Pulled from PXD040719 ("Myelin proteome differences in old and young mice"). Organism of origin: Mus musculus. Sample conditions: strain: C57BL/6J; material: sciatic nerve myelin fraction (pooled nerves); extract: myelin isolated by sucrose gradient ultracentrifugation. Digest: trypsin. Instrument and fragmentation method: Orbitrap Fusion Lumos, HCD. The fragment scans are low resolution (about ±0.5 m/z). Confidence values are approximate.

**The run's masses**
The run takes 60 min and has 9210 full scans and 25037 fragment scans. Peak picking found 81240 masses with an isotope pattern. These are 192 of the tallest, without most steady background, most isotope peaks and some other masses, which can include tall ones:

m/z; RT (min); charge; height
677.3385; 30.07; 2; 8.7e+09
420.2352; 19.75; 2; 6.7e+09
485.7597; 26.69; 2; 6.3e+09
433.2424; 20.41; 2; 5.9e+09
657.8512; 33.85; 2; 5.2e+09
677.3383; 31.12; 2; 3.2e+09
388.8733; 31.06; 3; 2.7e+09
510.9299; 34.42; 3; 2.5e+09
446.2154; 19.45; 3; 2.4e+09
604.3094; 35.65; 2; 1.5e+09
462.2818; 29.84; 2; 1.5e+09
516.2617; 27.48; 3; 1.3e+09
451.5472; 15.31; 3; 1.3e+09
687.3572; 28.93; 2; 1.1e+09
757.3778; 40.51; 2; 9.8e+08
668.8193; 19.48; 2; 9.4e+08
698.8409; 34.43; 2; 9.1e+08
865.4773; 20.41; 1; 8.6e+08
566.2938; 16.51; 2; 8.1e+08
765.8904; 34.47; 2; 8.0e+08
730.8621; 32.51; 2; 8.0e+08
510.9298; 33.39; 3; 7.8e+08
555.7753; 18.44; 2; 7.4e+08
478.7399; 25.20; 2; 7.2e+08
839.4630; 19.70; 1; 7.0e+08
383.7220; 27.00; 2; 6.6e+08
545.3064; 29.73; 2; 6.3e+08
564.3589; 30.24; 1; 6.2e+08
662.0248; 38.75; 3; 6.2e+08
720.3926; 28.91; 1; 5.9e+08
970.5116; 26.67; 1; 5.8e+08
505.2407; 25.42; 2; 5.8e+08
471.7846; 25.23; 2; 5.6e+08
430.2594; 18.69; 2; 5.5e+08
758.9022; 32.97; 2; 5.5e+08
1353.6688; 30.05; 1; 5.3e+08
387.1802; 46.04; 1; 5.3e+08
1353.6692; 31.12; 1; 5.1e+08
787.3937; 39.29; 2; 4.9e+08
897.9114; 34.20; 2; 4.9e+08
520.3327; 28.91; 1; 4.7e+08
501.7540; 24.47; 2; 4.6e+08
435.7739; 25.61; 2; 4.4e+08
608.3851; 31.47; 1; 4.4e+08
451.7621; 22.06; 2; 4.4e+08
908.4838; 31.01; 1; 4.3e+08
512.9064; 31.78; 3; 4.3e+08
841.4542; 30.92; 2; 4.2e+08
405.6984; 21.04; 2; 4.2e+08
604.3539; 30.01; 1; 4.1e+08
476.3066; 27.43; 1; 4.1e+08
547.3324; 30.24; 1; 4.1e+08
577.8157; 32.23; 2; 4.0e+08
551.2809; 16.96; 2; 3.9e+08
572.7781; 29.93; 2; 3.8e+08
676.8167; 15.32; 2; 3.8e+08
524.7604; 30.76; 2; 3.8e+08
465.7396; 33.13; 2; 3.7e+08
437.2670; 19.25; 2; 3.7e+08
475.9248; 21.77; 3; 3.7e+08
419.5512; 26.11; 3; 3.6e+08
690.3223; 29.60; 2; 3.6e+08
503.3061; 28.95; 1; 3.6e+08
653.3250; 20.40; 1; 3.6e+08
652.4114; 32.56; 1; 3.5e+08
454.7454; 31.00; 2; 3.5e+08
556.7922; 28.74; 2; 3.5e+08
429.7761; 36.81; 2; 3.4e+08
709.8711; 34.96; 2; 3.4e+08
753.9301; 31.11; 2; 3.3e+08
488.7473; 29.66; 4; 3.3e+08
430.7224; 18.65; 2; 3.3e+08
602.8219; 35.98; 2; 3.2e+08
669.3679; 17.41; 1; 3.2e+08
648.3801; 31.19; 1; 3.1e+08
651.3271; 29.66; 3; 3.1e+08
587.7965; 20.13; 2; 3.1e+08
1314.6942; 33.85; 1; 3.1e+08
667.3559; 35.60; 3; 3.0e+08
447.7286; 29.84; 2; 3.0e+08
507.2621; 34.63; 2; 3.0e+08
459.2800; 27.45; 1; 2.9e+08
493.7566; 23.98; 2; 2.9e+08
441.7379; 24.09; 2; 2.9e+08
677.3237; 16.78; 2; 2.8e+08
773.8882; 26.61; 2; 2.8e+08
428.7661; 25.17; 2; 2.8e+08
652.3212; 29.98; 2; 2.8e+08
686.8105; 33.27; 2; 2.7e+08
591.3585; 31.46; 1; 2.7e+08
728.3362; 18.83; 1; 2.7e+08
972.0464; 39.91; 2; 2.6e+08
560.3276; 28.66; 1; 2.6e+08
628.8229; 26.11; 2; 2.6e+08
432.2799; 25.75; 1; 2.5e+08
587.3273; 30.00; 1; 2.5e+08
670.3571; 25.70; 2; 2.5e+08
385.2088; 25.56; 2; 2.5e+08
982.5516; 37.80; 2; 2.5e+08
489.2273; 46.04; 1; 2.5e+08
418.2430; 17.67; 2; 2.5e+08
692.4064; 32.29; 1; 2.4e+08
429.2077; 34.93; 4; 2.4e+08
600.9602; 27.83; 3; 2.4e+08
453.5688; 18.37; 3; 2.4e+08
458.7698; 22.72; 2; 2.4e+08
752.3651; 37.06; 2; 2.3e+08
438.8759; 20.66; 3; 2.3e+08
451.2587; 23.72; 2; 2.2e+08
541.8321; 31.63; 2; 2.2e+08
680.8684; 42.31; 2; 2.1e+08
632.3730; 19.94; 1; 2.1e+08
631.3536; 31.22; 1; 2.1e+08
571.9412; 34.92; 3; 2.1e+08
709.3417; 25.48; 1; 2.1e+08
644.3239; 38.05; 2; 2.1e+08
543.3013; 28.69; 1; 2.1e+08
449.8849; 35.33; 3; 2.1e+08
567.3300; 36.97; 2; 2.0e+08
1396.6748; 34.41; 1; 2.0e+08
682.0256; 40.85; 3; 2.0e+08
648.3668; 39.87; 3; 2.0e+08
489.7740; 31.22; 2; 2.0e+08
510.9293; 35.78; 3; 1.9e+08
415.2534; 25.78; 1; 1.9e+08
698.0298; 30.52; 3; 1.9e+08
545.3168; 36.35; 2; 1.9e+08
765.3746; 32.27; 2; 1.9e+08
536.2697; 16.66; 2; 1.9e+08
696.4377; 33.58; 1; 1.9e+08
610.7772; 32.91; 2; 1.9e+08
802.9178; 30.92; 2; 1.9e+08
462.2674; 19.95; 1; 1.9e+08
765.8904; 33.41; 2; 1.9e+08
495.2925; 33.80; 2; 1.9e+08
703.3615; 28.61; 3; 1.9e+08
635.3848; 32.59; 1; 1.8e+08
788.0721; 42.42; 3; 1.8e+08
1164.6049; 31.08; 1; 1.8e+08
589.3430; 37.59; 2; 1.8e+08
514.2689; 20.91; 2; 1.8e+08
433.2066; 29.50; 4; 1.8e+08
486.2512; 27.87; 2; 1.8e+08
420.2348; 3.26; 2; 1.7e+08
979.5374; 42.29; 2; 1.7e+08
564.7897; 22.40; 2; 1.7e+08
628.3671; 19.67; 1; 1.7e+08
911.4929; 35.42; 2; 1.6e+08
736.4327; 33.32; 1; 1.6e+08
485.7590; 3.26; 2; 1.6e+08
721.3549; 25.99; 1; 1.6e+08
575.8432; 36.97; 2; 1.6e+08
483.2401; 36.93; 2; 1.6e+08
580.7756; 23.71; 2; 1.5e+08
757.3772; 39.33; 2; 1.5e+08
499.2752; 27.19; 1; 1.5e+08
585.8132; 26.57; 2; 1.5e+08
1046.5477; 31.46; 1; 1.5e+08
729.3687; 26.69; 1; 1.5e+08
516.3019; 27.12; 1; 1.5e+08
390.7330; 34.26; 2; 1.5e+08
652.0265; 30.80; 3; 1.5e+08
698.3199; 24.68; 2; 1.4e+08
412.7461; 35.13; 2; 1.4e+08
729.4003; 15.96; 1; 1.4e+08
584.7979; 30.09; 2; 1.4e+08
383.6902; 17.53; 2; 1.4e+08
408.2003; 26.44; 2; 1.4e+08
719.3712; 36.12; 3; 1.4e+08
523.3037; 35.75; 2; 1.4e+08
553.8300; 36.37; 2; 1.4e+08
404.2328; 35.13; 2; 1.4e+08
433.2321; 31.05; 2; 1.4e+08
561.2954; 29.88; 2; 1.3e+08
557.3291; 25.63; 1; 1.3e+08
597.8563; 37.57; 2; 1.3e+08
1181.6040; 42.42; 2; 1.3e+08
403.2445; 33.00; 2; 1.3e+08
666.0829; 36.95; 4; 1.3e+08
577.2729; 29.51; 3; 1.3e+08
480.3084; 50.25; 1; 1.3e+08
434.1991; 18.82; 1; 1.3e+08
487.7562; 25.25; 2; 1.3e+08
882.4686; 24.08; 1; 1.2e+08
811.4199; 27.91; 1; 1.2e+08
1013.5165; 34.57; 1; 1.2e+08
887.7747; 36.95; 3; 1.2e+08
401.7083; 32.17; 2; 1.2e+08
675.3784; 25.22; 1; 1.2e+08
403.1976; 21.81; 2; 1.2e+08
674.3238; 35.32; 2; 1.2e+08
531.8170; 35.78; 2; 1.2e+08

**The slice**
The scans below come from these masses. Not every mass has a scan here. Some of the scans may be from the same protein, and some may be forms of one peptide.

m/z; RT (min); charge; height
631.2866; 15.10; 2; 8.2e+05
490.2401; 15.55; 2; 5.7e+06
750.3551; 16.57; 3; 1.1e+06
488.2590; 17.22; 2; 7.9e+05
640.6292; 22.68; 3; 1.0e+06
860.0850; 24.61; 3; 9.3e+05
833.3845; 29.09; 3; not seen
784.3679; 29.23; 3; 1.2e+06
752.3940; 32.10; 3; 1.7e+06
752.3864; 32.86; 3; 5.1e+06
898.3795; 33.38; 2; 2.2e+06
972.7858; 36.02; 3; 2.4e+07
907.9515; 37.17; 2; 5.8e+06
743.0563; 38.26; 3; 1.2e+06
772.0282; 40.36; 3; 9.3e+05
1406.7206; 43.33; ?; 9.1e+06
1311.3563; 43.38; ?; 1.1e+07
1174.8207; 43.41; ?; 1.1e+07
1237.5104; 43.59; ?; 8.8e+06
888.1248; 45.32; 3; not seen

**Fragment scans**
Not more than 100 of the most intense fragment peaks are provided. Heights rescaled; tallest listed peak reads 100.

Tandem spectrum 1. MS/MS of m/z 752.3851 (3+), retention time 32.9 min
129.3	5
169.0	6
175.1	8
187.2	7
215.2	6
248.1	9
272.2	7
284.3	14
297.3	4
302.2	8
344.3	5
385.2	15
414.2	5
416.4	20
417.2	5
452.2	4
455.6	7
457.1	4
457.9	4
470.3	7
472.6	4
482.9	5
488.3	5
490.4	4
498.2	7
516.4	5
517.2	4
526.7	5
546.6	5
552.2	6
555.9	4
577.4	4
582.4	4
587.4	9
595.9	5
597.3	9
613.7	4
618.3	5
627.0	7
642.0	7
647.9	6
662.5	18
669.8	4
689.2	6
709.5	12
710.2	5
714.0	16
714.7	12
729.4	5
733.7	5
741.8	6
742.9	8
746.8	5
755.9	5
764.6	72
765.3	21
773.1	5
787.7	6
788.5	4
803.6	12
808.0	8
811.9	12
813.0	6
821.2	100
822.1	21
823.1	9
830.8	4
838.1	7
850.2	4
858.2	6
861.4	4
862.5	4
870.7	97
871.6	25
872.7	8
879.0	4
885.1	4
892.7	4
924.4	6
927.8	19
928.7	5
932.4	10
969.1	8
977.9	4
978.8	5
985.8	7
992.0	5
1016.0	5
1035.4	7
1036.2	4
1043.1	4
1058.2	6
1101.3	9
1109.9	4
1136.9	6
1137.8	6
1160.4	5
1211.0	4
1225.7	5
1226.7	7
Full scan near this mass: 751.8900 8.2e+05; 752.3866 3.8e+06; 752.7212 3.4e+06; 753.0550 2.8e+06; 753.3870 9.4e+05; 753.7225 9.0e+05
Fragment assignments:
169.0 b2-H2O
175.1 y1
302.2 b3
385.2 b4-H2O or y10^3
416.4 y3
417.2 y3+i
577.4 y10^2
597.3 b6-H2O
627.0 y11^2
662.5 y12^2
709.5 y20^3
714.0 y13^2
764.6 y14^2
811.9 y15-H2O^2
821.2 y15^2
870.7 y16^2
932.4 b9
Possible identities:
#1 EGDTLVLTCAVTGNPRPN(deam)QIR	0.60
#2 EGDTLVLTCAVTGN(deam)PRPNQIR	0.15
#3 EGDTLVLTCAVTGNPRPNQ(deam)IR	0.15
The fragments leave the site open.
From: Cell adhesion molecule 4 (Cadm4, Q8R464)

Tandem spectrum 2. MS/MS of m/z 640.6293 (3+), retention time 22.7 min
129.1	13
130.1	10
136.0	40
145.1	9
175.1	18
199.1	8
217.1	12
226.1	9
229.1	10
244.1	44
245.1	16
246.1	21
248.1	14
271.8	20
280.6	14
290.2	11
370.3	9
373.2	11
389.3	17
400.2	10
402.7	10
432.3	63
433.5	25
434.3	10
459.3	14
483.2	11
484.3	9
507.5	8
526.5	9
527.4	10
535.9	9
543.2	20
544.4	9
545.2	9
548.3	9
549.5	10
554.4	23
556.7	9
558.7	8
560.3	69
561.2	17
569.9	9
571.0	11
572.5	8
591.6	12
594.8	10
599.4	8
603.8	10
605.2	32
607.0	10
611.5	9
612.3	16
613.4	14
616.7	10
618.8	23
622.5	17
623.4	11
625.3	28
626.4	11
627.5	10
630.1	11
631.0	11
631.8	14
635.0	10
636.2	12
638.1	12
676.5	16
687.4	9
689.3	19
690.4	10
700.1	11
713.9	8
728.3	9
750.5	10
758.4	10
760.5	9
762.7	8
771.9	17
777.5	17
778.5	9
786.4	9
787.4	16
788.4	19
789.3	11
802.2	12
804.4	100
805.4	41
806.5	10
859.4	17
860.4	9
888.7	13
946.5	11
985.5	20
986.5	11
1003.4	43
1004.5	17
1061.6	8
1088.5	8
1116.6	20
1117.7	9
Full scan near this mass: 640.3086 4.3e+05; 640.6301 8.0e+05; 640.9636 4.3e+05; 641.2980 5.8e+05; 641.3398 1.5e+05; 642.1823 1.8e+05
Fragment assignments:
136.0 Imm-Y
145.1 b2
175.1 y1
229.1 y2-NH3
246.1 y2
290.2 b3-H2O
432.3 y4
433.5 y4+i
543.2 y5-NH3
544.4 y5-NH3+i
560.3 y5
561.2 y5+i
689.3 y6
690.4 y6+i
750.5 y14^2
788.4 b7
789.3 b7+i
804.4 y7
805.4 y7+i
859.4 b8
860.4 b8+i
888.7 y16^2
946.5 b9
1003.4 b10
1004.5 b10+i
1061.6 y10
1116.6 b11
1117.7 b11+i
Possible identities:
#1 GSYLTHEASGLDEQGEAR	0.99
From: Cell adhesion molecule 4 (Cadm4, Q8R464)

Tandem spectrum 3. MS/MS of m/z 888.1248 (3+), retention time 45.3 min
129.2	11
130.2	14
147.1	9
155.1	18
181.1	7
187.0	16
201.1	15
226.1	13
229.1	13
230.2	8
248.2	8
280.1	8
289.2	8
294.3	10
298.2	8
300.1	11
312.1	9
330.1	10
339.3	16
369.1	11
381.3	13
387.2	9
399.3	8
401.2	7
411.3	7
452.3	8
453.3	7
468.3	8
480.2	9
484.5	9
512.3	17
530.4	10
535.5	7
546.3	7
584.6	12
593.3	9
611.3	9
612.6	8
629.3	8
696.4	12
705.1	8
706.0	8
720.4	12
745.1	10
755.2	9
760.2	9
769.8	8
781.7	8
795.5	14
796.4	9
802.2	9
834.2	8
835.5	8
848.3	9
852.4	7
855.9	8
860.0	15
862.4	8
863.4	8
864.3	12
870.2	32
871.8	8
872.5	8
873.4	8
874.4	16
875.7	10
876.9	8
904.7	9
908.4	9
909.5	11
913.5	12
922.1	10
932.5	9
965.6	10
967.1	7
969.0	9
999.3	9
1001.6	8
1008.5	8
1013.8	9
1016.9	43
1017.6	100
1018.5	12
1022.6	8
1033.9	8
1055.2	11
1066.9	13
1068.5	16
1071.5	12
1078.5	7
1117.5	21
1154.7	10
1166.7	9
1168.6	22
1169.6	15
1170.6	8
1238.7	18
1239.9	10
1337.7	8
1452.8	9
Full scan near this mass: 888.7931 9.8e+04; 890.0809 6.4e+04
Fragment assignments: nothing assigned
Possible identities: no confident match

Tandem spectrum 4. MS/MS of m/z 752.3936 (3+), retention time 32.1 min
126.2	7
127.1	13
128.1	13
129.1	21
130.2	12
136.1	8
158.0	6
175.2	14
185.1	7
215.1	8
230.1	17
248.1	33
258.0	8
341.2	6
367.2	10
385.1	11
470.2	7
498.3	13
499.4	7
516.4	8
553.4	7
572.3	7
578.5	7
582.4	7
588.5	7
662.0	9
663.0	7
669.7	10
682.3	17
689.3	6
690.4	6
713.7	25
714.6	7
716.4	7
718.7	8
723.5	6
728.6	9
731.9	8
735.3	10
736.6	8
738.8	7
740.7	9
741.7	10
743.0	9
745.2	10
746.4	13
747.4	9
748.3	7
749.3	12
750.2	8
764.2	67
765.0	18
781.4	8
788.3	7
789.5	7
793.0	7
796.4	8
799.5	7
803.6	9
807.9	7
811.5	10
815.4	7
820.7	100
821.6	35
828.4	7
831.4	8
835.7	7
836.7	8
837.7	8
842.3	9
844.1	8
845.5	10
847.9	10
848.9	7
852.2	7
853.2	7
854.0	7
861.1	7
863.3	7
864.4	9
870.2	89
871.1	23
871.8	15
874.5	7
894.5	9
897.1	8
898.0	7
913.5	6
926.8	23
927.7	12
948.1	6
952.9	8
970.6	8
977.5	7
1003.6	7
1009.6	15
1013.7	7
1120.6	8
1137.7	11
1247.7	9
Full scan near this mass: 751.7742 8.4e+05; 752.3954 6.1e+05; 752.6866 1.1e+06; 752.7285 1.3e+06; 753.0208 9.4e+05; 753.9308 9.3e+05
Fragment assignments:
175.2 y1
385.1 b4-H2O or y10^3
516.4 b5
662.0 y12^2
713.7 y13^2
736.6 b15^2
746.4 parent-H2O^3
764.2 y14^2
811.5 y15-H2O^2 or b8-H2O
820.7 y15^2
870.2 y16^2
926.8 y17^2
1003.6 b10
Possible identities:
#1 EGDTLVLTCAVTGNPRPNQIR at M+1	0.98
From: Cell adhesion molecule 4 (Cadm4, Q8R464)

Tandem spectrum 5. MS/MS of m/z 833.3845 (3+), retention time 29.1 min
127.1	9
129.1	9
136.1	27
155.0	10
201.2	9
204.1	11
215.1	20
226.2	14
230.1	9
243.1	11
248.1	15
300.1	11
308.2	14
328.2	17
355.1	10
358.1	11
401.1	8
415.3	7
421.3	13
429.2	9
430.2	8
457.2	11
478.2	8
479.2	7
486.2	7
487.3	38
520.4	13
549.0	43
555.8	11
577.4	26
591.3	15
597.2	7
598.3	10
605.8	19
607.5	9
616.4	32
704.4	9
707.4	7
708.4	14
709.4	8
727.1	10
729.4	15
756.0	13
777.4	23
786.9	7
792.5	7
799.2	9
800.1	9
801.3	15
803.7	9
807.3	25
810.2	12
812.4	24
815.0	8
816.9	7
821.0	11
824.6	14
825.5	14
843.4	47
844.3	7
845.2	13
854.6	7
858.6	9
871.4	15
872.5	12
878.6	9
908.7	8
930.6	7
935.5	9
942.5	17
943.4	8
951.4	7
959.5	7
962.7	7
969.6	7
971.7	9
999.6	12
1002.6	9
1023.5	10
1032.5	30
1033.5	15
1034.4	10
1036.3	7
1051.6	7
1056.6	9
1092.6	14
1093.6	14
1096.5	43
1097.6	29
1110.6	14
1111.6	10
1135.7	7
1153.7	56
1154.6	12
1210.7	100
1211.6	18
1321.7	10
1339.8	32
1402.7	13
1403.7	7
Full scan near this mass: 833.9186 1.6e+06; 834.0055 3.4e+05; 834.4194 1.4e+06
Fragment assignments:
136.1 Imm-Y
308.2 b3
421.3 b4 or y3
478.2 y4
520.4 b5
549.0 y10^2
555.8 b11^2
591.3 b6
708.4 y6
709.4 y6+i
777.4 b8
786.9 y14-H2O^2
871.4 y7
908.7 b9
942.5 y8
943.4 y8+i
999.6 y9
1023.5 b10
1096.5 y10
1097.6 y10+i
1110.6 b11
1111.6 b11+i
1153.7 b22-H2O^2
1402.7 b13
1403.7 b13+i
Possible identities:
#1 VAHIVAGEMDSYEPGAYTEGVM(ox)R	0.99
From: Catenin alpha-3 (Ctnna3, Q65CL1)

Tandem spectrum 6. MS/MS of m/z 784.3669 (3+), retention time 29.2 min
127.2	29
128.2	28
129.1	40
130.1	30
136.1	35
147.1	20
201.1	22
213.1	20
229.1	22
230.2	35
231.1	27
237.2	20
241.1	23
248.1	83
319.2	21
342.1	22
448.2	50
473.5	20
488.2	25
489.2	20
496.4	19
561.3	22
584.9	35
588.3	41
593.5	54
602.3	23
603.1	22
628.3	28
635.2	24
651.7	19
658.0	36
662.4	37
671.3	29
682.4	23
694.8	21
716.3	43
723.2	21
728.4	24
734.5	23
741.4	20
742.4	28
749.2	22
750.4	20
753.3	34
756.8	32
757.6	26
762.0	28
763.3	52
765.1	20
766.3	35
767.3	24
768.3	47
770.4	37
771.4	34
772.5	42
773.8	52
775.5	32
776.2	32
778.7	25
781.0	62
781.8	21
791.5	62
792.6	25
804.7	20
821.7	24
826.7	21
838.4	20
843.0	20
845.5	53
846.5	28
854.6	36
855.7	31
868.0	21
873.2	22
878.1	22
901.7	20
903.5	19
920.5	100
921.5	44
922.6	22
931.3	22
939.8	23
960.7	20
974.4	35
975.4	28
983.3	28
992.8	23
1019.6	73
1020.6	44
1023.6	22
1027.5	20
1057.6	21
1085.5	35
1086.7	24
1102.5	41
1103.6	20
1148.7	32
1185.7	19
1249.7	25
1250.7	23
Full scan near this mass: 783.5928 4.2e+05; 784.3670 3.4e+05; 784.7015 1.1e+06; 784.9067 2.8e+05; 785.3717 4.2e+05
Fragment assignments:
129.1 y1-H2O
136.1 Imm-Y
147.1 y1
237.2 a2
248.1 y2
319.2 y3
448.2 y4
561.3 y5
588.3 b5
602.3 b10^2
662.4 y6
716.3 b12^2 or b6
778.7 parent-H2O^3
781.0 b13^2
791.5 y7
792.6 y7+i
845.5 b14^2
903.5 y8-NH3
920.5 y8
921.5 y8+i
974.4 b8
1019.6 y9
1020.6 y9+i
1085.5 b9-NH3 or y19-H2O^2
1102.5 b9
1103.6 b9+i
1148.7 y10
1249.7 y11
1250.7 y11+i
Possible identities:
#1 YTSHVQEEQTEVEETIEATK	0.99
From: Neurofilament light polypeptide (Nefl, P08551)

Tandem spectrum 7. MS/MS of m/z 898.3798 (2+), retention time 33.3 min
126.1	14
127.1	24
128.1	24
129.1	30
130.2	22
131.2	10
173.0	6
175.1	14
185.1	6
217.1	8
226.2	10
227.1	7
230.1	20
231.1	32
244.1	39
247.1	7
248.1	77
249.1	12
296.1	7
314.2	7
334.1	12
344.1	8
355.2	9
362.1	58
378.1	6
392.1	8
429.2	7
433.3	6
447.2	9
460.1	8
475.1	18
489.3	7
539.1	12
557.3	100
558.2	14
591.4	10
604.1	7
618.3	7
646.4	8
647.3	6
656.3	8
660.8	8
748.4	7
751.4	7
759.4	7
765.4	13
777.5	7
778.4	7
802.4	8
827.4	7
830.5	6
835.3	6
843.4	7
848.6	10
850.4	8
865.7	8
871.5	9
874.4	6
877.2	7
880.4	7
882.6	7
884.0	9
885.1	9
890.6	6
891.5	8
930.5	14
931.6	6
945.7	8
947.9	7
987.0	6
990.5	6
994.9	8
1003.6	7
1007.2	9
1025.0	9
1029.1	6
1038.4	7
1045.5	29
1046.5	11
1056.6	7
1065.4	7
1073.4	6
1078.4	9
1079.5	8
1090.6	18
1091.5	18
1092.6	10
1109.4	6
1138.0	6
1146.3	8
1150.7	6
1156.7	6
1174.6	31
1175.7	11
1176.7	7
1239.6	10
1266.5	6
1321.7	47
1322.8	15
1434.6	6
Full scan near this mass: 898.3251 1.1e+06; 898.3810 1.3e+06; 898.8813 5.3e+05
Fragment assignments:
129.1 y1-H2O
226.2 y2-H2O
231.1 b2
244.1 y2
334.1 a3
344.1 b3-H2O
355.2 y3-H2O
362.1 b3
447.2 a4
460.1 y4
475.1 b4
557.3 y5
558.2 y5+i
656.3 y6
751.4 b6
827.4 y8
930.5 y9
931.6 y9+i
1045.5 y10
1046.5 y10+i
1174.6 y11
1175.7 y11+i
1239.6 b11
1321.7 y12
1322.8 y12+i
1434.6 y13
Possible identities:
#1 DDMIFEDCGNVPSEPK	0.99
From: Sodium/potassium-transporting ATPase subunit beta-1 (Atp1b1, P14094)

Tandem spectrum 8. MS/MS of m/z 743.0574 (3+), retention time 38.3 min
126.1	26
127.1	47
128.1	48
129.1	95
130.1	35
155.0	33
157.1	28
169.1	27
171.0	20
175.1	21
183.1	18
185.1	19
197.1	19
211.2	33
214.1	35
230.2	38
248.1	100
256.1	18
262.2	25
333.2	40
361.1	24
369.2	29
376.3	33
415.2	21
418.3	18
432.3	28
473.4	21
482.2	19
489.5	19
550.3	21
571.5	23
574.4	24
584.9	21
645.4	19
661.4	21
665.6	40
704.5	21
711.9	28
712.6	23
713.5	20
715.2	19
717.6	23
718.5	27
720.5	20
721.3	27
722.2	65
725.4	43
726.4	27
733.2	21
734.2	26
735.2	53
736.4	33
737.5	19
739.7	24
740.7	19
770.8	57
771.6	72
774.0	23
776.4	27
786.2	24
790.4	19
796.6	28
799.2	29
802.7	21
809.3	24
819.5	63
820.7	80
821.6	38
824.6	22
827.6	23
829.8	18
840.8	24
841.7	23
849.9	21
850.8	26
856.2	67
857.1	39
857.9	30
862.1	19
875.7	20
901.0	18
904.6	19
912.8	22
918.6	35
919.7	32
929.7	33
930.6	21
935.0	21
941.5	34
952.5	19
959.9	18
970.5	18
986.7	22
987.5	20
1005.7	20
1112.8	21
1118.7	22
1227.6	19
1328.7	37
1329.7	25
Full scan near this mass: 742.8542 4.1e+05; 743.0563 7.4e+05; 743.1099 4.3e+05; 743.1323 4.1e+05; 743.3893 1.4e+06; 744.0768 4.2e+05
Fragment assignments:
129.1 a2 or y1-H2O
157.1 b2
256.1 b3
574.4 y6
661.4 y7
718.5 y8
721.3 y15^2
770.8 y16^2
819.5 y9
820.7 y17^2
827.6 b17^2
856.2 y18^2
918.6 y10
929.7 y19^2
986.7 y20^2
1112.8 y12
1227.6 y13
1328.7 y14
1329.7 y14+i
Possible identities:
#1 GVVNFAVVITDGHVTGSPCGGIK	0.99
From: Collagen alpha-2(VI) chain (Col6a2, Q02788)

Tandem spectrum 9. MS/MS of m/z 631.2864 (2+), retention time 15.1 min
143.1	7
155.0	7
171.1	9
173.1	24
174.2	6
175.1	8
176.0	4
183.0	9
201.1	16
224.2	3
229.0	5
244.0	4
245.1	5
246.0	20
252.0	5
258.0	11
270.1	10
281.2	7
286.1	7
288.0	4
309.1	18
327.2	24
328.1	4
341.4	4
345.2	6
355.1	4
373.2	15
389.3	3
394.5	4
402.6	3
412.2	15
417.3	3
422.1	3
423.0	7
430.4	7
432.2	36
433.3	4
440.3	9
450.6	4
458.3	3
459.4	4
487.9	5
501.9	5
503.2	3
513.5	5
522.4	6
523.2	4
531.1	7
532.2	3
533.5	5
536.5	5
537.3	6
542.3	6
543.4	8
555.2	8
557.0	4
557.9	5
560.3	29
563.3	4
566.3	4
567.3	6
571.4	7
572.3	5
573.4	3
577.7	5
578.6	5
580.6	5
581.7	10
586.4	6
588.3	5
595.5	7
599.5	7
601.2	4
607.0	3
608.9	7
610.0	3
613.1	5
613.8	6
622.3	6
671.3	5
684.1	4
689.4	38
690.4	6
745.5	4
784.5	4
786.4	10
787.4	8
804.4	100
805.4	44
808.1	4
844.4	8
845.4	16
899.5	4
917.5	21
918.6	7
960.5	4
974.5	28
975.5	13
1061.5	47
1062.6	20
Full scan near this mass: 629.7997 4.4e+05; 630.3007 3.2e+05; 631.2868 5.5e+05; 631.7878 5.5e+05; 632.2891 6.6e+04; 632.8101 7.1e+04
Compared with scan 2, the neutral mass is about 658.31 Da lighter. The peaks in common include that scan's y1, y4, y5, y6, y7 and y10. Shifted by that mass: that scan's b8 to 201.1 (b2 here), b10 to 345.2 (b4 here), b11 to 458.3 (b5 here).
Fragment assignments:
173.1 a2
175.1 y1
183.0 b2-H2O
201.1 b2
270.1 b3-H2O
327.2 b4-H2O
345.2 b4
432.2 y4
433.3 y4+i
440.3 b5-H2O
458.3 b5
542.3 y5-H2O
555.2 b6-H2O
560.3 y5
671.3 y6-H2O
689.4 y6
690.4 y6+i
786.4 y7-H2O
804.4 y7
805.4 y7+i
899.5 y8-H2O
917.5 y8
918.6 y8+i
974.5 y9
975.5 y9+i
1061.5 y10
1062.6 y10+i
Possible identities:
#1 EASGLDEQGEAR	0.99
From: Cell adhesion molecule 4 (Cadm4, Q8R464)

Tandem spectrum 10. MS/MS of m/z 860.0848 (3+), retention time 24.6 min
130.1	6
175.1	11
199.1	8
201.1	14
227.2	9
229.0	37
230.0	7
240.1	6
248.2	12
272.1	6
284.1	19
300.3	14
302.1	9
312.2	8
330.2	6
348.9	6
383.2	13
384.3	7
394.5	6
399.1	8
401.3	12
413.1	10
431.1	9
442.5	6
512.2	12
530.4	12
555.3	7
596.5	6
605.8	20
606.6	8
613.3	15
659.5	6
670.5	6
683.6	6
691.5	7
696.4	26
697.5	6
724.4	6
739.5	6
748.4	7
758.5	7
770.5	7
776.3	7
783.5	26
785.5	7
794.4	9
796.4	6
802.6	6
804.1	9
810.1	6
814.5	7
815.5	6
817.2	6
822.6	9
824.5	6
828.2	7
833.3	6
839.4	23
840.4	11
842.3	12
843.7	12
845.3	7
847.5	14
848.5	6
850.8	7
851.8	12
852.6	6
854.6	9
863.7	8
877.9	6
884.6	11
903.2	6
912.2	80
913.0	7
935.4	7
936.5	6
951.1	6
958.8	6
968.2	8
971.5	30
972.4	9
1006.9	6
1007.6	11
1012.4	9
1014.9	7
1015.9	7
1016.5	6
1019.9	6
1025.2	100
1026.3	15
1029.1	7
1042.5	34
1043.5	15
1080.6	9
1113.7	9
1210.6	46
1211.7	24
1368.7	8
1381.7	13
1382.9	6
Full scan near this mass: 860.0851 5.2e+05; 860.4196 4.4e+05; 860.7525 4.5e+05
Fragment assignments:
175.1 y1
229.0 b2
300.3 b3 or y5^2
312.2 y2
348.9 y6^2
383.2 b4-H2O
401.3 b4
512.2 y4 or b5-H2O
530.4 b5
605.8 y12^2
691.5 y14^2
696.4 y6
697.5 y6+i
724.4 b15-H2O^2
783.5 y7
863.7 y18^2
884.6 y8
912.2 y19^2
971.5 y9
972.4 y9+i
1025.2 y21^2
1042.5 y10
1043.5 y10+i
1080.6 y22-H2O^2
1113.7 y11
1210.6 y12
1211.7 y12+i
1368.7 b14
1381.7 y14
1382.9 y14+i
Possible identities:
#1 VEATEPEPSGSIGNPAASTSPSLSHR	0.99
From: Microtubule-associated protein 1B (Map1b, P14873)

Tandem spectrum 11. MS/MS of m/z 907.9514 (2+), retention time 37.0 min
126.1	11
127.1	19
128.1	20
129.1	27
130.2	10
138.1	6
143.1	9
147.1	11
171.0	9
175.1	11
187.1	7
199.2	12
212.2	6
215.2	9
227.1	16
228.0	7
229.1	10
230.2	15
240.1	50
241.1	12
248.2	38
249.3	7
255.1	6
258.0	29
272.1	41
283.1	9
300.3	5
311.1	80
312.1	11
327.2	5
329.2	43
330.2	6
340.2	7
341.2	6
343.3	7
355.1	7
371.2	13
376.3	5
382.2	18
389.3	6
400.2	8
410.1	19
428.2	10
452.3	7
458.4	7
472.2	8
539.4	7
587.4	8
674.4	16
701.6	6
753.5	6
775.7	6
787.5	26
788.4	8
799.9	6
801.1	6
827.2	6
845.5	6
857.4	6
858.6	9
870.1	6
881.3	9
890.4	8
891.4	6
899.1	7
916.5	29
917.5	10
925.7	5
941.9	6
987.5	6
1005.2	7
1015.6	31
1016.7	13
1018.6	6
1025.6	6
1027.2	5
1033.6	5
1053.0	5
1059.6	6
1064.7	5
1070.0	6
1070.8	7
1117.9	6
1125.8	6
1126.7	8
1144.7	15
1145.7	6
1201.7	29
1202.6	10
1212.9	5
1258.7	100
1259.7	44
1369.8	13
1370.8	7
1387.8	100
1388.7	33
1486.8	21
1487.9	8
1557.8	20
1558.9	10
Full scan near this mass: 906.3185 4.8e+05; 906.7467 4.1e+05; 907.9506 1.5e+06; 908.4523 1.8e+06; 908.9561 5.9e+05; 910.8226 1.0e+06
Fragment assignments:
175.1 y1
230.2 a2
240.1 b2-H2O
255.1 y2-NH3
258.0 b2
272.1 y2
311.1 b3-H2O
329.2 b3
371.2 y3
400.2 a4
410.1 b4-H2O
428.2 b4
539.4 b5-H2O
587.4 y5
674.4 y6
787.5 y7
788.4 y7+i
899.1 parent-H2O^2
916.5 y8
917.5 y8+i
1015.6 y9
1016.7 y9+i
1144.7 y10
1145.7 y10+i
1201.7 y11
1202.6 y11+i
1258.7 y12
1259.7 y12+i
1369.8 y13-H2O
1387.8 y13
1388.7 y13+i
1486.8 y14
1487.9 y14+i
1557.8 y15
1558.9 y15+i
Possible identities:
#1 EQAVEGGEVELSCLVPR	0.99
From: Cell adhesion molecule 4 (Cadm4, Q8R464)

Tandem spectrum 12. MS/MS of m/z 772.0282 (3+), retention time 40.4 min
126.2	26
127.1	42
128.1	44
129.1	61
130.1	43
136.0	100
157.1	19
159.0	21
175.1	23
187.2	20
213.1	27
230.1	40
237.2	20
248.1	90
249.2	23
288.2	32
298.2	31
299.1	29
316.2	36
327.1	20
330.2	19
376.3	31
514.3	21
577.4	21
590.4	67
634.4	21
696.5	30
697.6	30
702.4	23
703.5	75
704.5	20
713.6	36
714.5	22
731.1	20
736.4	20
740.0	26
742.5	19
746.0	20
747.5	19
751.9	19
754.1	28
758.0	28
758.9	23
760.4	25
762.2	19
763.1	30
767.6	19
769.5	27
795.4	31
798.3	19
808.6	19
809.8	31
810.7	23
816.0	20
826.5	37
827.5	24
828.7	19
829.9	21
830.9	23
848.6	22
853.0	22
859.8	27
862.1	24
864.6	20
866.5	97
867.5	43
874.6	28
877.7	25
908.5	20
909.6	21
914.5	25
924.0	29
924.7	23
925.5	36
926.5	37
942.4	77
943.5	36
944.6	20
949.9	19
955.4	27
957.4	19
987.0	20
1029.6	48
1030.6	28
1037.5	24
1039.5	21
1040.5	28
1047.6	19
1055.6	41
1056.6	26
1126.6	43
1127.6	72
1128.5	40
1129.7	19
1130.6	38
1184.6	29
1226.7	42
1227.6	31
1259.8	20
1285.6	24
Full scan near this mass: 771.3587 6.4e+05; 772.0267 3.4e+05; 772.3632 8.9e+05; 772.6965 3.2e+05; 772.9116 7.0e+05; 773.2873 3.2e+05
Fragment assignments:
129.1 y1-H2O
136.0 Imm-Y
213.1 b2-NH3
230.1 b2
327.1 b3
577.4 b5
590.4 y5
634.4 b11-H2O^2
703.5 y6
704.5 y6+i
760.4 y12^2
795.4 b7
866.5 y7
867.5 y7+i
914.5 a8
942.4 b8
943.5 b8+i
1029.6 y8
1030.6 y8+i
1037.5 b9-H2O
1055.6 b9
1056.6 b9+i
1130.6 y9
1184.6 b10
1259.8 y10
1285.6 b11
Possible identities:
#1 NDPHLCDFIETYYLSEQVK	0.99
From: Ferritin heavy chain (Fth1, P09528)

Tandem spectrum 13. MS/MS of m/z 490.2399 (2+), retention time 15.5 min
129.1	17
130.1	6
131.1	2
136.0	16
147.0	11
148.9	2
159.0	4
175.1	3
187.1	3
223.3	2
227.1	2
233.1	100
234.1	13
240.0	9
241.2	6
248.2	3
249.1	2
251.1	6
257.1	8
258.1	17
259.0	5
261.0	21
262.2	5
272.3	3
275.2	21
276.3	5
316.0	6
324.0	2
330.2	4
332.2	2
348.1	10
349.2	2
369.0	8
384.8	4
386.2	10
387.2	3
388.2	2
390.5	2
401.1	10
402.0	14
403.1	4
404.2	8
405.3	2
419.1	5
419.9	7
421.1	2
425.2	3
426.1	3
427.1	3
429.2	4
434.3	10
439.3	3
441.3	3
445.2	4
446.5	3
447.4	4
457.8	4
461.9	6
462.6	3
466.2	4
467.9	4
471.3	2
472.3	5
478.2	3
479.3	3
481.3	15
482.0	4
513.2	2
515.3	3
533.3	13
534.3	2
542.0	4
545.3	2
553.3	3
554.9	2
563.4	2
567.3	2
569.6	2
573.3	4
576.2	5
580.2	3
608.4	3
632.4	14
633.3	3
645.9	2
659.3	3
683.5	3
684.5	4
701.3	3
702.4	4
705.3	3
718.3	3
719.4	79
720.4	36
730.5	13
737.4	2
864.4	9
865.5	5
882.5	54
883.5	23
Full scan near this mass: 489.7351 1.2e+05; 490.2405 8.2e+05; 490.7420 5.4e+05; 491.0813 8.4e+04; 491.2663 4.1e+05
Fragment assignments:
129.1 y1-H2O
136.0 Imm-Y
147.0 y1
233.1 a2
257.1 y2-H2O
258.1 y2-NH3 or y4-H2O^2
261.0 b2
275.2 y2
330.2 b3-H2O
348.1 b3
386.2 y3-H2O
404.2 y3
405.3 y3+i
429.2 b4-H2O
481.3 parent-H2O^2
515.3 y4-H2O
533.3 y4
534.3 y4+i
576.2 b5
632.4 y5
633.3 y5+i
701.3 y6-H2O
705.3 b6
719.4 y6
720.4 y6+i
864.4 y7-H2O
882.5 y7
883.5 y7+i
Possible identities:
#1 PYSVEEQK	0.99
From: Sodium/potassium-transporting ATPase subunit beta-3 (Atp1b3, P97370)

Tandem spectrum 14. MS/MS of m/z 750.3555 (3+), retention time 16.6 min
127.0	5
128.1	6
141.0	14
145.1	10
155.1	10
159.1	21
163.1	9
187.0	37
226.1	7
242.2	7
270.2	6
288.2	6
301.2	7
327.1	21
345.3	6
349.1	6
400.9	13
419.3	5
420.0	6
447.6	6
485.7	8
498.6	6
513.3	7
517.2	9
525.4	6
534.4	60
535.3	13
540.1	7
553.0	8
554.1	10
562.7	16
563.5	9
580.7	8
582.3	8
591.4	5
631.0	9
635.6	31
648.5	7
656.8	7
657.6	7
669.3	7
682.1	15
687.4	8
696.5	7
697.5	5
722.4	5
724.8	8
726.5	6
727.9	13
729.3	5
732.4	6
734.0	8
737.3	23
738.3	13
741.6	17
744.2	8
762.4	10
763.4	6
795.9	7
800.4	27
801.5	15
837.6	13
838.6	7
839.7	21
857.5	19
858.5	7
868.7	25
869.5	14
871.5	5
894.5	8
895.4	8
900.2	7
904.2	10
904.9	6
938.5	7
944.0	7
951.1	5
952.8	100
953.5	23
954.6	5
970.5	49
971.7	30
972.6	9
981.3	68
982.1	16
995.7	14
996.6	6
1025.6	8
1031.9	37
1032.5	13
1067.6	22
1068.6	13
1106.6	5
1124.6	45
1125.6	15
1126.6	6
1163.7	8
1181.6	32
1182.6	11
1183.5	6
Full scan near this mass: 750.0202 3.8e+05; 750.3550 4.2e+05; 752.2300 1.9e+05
Fragment assignments: nothing assigned
Possible identities: not identified

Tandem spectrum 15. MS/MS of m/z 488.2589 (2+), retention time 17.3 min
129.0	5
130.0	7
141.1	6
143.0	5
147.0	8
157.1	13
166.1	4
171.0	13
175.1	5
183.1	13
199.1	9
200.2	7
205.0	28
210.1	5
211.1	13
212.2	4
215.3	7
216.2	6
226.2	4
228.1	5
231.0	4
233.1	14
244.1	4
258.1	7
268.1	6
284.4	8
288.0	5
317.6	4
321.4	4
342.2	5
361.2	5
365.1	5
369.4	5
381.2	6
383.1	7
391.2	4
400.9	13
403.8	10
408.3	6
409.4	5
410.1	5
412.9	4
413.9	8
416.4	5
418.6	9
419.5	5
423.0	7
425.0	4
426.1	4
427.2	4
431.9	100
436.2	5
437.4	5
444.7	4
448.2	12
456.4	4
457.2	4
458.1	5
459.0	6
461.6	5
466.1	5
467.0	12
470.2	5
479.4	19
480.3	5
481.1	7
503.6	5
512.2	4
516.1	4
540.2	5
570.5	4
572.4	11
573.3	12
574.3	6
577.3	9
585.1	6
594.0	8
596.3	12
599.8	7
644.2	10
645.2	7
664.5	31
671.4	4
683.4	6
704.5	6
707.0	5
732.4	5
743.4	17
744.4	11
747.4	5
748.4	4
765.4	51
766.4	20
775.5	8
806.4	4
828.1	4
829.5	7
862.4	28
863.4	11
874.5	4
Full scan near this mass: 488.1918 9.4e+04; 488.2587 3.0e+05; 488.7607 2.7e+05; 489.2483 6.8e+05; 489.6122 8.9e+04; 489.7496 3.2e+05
Fragment assignments:
157.1 y1-H2O
175.1 y1
183.1 a2
211.1 b2
361.2 y3
381.2 b4-H2O
431.9 y8^2
448.2 y4
479.4 parent-H2O^2
577.3 y5
664.5 y6
747.4 y7-H2O
765.4 y7
766.4 y7+i
862.4 y8
863.4 y8+i
Possible identities:
#1 LPTSESSVR	0.99
From: Gap junction gamma-3 protein (Gjc3, Q921C1)

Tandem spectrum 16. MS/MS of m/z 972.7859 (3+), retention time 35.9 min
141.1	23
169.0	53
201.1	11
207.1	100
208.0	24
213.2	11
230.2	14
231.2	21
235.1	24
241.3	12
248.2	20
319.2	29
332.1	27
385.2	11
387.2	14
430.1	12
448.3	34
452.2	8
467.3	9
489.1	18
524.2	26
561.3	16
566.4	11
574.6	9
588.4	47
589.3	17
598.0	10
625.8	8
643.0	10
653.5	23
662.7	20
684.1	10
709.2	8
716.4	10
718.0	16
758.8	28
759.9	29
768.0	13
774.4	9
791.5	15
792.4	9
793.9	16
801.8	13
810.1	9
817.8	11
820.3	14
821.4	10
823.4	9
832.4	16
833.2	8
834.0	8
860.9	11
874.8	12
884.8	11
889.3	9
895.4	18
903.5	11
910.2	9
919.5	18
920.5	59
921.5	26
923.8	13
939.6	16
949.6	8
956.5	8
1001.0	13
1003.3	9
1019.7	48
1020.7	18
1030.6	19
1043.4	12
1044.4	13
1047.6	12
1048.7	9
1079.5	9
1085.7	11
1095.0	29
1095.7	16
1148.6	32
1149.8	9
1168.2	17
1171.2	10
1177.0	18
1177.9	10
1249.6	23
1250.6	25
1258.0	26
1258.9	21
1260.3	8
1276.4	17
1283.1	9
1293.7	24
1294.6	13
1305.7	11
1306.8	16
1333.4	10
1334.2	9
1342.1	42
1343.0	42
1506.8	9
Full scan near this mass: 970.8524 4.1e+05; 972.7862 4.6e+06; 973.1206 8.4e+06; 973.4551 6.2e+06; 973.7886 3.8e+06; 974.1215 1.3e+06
Against scan 6, this peptide measures about 565.26 Da heavier. Shared peaks include scan 6's y3, y4, y5, y7, y8, y9, y10 and y11.
Fragment assignments:
207.1 a2
230.2 y2-H2O
231.2 y2-NH3
235.1 b2
248.2 y2
319.2 y3
332.1 b3
385.2 b4-H2O
448.3 y4
561.3 y5
774.4 y7-NH3
791.5 y7
792.4 y7+i
920.5 y8
921.5 y8+i
949.6 b16^2
1019.7 y9
1020.7 y9+i
1148.6 y10
1149.8 y10+i
1249.6 y11
1342.1 y23^2
1506.8 y13
Possible identities:
#1 SFPAYYTSHVQEEQTEVEETIEATK	0.99
From: Neurofilament light polypeptide (Nefl, P08551)

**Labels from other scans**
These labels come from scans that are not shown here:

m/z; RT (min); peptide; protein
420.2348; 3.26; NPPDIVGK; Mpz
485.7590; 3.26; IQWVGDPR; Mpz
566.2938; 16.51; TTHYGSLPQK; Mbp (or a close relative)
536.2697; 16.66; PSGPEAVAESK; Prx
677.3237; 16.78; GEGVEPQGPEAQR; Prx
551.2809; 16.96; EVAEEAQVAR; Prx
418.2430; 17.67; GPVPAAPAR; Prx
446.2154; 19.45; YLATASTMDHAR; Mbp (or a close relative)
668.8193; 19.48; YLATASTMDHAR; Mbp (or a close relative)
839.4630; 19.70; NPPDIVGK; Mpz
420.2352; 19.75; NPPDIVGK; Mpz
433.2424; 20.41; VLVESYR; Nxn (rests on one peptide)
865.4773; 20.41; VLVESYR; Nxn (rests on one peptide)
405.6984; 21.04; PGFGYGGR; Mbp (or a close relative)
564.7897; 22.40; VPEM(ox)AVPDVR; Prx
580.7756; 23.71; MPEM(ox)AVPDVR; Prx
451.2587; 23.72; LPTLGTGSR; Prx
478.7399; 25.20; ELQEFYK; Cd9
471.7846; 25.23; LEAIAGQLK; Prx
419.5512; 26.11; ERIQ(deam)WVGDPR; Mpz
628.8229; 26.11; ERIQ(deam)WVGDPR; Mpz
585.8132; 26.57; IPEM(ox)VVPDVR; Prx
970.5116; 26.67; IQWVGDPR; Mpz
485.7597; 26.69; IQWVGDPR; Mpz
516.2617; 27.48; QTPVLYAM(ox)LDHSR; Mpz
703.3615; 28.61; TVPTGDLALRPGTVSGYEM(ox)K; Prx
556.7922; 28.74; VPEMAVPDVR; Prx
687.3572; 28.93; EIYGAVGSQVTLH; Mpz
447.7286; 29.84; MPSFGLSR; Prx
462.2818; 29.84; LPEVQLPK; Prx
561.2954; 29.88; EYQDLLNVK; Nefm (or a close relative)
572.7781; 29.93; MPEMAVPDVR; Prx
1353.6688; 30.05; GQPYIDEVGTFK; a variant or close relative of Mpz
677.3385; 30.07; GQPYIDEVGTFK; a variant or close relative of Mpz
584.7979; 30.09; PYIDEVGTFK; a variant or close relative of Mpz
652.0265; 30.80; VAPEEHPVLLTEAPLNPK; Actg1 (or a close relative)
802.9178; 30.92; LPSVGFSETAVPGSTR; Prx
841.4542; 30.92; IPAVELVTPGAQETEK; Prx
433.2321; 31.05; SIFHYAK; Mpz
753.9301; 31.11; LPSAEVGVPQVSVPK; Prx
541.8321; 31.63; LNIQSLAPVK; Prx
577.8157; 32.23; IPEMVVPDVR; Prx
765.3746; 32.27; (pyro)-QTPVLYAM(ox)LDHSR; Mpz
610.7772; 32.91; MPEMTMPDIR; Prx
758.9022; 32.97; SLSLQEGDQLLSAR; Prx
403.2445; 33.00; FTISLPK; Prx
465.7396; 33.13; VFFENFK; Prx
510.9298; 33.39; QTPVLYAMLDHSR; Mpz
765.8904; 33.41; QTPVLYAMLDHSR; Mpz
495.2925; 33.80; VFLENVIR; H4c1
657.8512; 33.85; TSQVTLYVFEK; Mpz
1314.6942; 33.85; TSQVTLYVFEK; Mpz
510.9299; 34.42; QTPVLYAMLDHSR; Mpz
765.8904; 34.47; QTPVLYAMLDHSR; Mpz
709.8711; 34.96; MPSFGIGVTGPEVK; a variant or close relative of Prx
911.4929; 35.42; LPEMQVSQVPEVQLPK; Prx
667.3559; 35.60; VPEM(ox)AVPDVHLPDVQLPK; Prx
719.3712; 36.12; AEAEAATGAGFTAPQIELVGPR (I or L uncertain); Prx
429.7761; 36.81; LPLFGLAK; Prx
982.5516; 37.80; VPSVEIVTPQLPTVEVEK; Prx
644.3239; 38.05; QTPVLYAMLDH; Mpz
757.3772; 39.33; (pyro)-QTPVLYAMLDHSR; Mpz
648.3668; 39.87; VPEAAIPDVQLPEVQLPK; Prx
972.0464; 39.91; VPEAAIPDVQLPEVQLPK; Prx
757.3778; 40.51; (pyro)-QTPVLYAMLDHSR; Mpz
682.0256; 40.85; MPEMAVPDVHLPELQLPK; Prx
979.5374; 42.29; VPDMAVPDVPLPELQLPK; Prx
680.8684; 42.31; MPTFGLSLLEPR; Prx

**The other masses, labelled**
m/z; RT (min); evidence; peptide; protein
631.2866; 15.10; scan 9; EASGLDEQGEAR; Cadm4
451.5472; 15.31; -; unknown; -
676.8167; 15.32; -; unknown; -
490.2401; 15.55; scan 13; PYSVEEQK; Atp1b3
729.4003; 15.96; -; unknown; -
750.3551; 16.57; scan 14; unknown; -
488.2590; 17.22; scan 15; LPTSESSVR; Gjc3
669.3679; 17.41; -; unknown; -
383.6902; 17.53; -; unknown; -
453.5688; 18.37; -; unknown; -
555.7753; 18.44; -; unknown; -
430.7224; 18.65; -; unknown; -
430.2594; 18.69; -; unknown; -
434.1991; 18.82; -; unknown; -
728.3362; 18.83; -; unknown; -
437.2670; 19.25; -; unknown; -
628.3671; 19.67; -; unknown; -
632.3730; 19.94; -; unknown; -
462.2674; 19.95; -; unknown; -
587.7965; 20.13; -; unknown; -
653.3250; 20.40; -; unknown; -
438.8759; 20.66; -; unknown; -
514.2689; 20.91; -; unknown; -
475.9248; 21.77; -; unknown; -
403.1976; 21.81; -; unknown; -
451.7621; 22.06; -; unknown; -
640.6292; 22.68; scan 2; GSYLTHEASGLDEQGEAR; Cadm4
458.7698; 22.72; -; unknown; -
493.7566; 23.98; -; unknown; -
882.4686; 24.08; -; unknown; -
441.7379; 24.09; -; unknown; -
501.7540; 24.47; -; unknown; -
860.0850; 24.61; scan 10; VEATEPEPSGSIGNPAASTSPSLSHR; Map1b
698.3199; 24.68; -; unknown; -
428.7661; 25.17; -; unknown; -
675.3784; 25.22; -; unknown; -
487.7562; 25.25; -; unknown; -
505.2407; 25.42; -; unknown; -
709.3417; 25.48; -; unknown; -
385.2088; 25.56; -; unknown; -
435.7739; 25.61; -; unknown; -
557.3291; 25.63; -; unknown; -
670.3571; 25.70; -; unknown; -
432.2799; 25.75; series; probably an ethoxylated polymer, one of a series 44.026 Da apart in neutral mass; -
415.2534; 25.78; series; probably an ethoxylated polymer, one of a series 44.026 Da apart in neutral mass; -
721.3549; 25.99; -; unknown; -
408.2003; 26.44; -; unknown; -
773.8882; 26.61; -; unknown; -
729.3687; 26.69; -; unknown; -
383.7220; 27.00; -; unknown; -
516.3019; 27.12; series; probably an ethoxylated polymer, one of a series 44.026 Da apart in neutral mass; -
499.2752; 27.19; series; probably an ethoxylated polymer, one of a series 44.026 Da apart in neutral mass; -
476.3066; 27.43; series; probably an ethoxylated polymer, one of a series 44.026 Da apart in neutral mass; -
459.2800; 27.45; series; probably an ethoxylated polymer, one of a series 44.026 Da apart in neutral mass; -
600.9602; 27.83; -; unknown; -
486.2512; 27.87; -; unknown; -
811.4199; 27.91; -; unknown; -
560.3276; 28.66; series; probably an ethoxylated polymer, one of a series 44.026 Da apart in neutral mass; -
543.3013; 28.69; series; probably an ethoxylated polymer, one of a series 44.026 Da apart in neutral mass; -
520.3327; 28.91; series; probably an ethoxylated polymer, one of a series 44.026 Da apart in neutral mass; -
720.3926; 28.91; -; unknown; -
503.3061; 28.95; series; probably an ethoxylated polymer, one of a series 44.026 Da apart in neutral mass; -
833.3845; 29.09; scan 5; VAHIVAGEMDSYEPGAYTEGVM(ox)R; Ctnna3
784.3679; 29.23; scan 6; YTSHVQEEQTEVEETIEATK; Nefl
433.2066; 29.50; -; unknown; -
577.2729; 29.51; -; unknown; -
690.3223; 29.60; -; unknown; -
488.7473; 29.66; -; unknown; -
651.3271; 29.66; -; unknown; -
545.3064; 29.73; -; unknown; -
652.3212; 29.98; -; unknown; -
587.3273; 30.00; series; probably an ethoxylated polymer, one of a series 44.026 Da apart in neutral mass; -
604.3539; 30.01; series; probably an ethoxylated polymer, one of a series 44.026 Da apart in neutral mass; -
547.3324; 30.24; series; probably an ethoxylated polymer, one of a series 44.026 Da apart in neutral mass; -
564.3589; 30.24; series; probably an ethoxylated polymer, one of a series 44.026 Da apart in neutral mass; -
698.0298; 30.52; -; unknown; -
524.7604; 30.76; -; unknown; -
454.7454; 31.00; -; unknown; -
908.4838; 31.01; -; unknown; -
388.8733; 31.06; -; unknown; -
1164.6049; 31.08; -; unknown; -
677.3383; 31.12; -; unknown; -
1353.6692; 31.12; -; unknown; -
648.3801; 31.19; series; probably an ethoxylated polymer, one of a series 44.026 Da apart in neutral mass; -
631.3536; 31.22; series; probably an ethoxylated polymer, one of a series 44.026 Da apart in neutral mass; -
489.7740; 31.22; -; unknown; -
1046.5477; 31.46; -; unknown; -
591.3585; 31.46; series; probably an ethoxylated polymer, one of a series 44.026 Da apart in neutral mass; -
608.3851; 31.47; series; probably an ethoxylated polymer, one of a series 44.026 Da apart in neutral mass; -
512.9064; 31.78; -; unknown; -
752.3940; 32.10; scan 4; EGDTLVLTCAVTGNPRPNQIR at M+1; Cadm4
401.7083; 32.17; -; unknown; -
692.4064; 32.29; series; probably an ethoxylated polymer, one of a series 44.026 Da apart in neutral mass; -
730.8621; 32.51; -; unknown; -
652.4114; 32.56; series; probably an ethoxylated polymer, one of a series 44.026 Da apart in neutral mass; -
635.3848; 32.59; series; probably an ethoxylated polymer, one of a series 44.026 Da apart in neutral mass; -
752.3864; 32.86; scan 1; EGDTLVLTCAVTGNPRPN(deam)QIR (site uncertain); Cadm4
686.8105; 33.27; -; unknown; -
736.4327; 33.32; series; probably an ethoxylated polymer, one of a series 44.026 Da apart in neutral mass; -
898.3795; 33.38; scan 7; DDMIFEDCGNVPSEPK; Atp1b1
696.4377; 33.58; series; probably an ethoxylated polymer, one of a series 44.026 Da apart in neutral mass; -
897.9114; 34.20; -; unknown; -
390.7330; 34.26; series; probably an ethoxylated polymer, one of a series 44.026 Da apart in neutral mass; -
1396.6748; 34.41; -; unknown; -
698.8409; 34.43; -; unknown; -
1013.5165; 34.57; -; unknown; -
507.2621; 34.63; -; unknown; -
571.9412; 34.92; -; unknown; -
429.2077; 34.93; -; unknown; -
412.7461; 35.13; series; probably an ethoxylated polymer, one of a series 44.026 Da apart in neutral mass; -
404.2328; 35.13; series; probably an ethoxylated polymer, one of a series 44.026 Da apart in neutral mass; -
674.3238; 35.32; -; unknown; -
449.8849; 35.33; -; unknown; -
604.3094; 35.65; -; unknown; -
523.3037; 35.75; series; probably an ethoxylated polymer, one of a series 44.026 Da apart in neutral mass; -
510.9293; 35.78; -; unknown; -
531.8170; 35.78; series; probably an ethoxylated polymer, one of a series 44.026 Da apart in neutral mass; -
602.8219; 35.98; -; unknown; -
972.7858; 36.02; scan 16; SFPAYYTSHVQEEQTEVEETIEATK; Nefl
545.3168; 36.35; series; probably an ethoxylated polymer, one of a series 44.026 Da apart in neutral mass; -
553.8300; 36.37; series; probably an ethoxylated polymer, one of a series 44.026 Da apart in neutral mass; -
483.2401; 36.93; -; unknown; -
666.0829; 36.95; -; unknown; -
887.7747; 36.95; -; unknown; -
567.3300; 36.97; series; probably an ethoxylated polymer, one of a series 44.026 Da apart in neutral mass; -
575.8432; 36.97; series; probably an ethoxylated polymer, one of a series 44.026 Da apart in neutral mass; -
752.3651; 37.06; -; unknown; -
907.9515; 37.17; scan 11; EQAVEGGEVELSCLVPR; Cadm4
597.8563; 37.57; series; probably an ethoxylated polymer, one of a series 44.026 Da apart in neutral mass; -
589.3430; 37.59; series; probably an ethoxylated polymer, one of a series 44.026 Da apart in neutral mass; -
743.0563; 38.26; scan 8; GVVNFAVVITDGHVTGSPCGGIK; Col6a2
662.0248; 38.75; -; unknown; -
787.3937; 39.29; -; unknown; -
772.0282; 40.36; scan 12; NDPHLCDFIETYYLSEQVK; Fth1
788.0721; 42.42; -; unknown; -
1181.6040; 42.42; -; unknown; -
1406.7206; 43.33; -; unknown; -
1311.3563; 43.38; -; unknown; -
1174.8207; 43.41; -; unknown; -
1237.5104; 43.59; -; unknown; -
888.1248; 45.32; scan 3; unknown; -
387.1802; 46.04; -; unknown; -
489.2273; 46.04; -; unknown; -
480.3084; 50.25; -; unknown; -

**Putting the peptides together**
- Scans 1, 2, 4, 9 and 11: 4 peptides of Cell adhesion molecule 4 (Cadm4, Q8R464). These scans cover residues 133-149, 237-257 and 353-370 of its 388 residues.
- Scans 6 and 16: 2 peptides of Neurofilament light polypeptide (Nefl, P08551). These scans cover residues 439-463 of its 543 residues.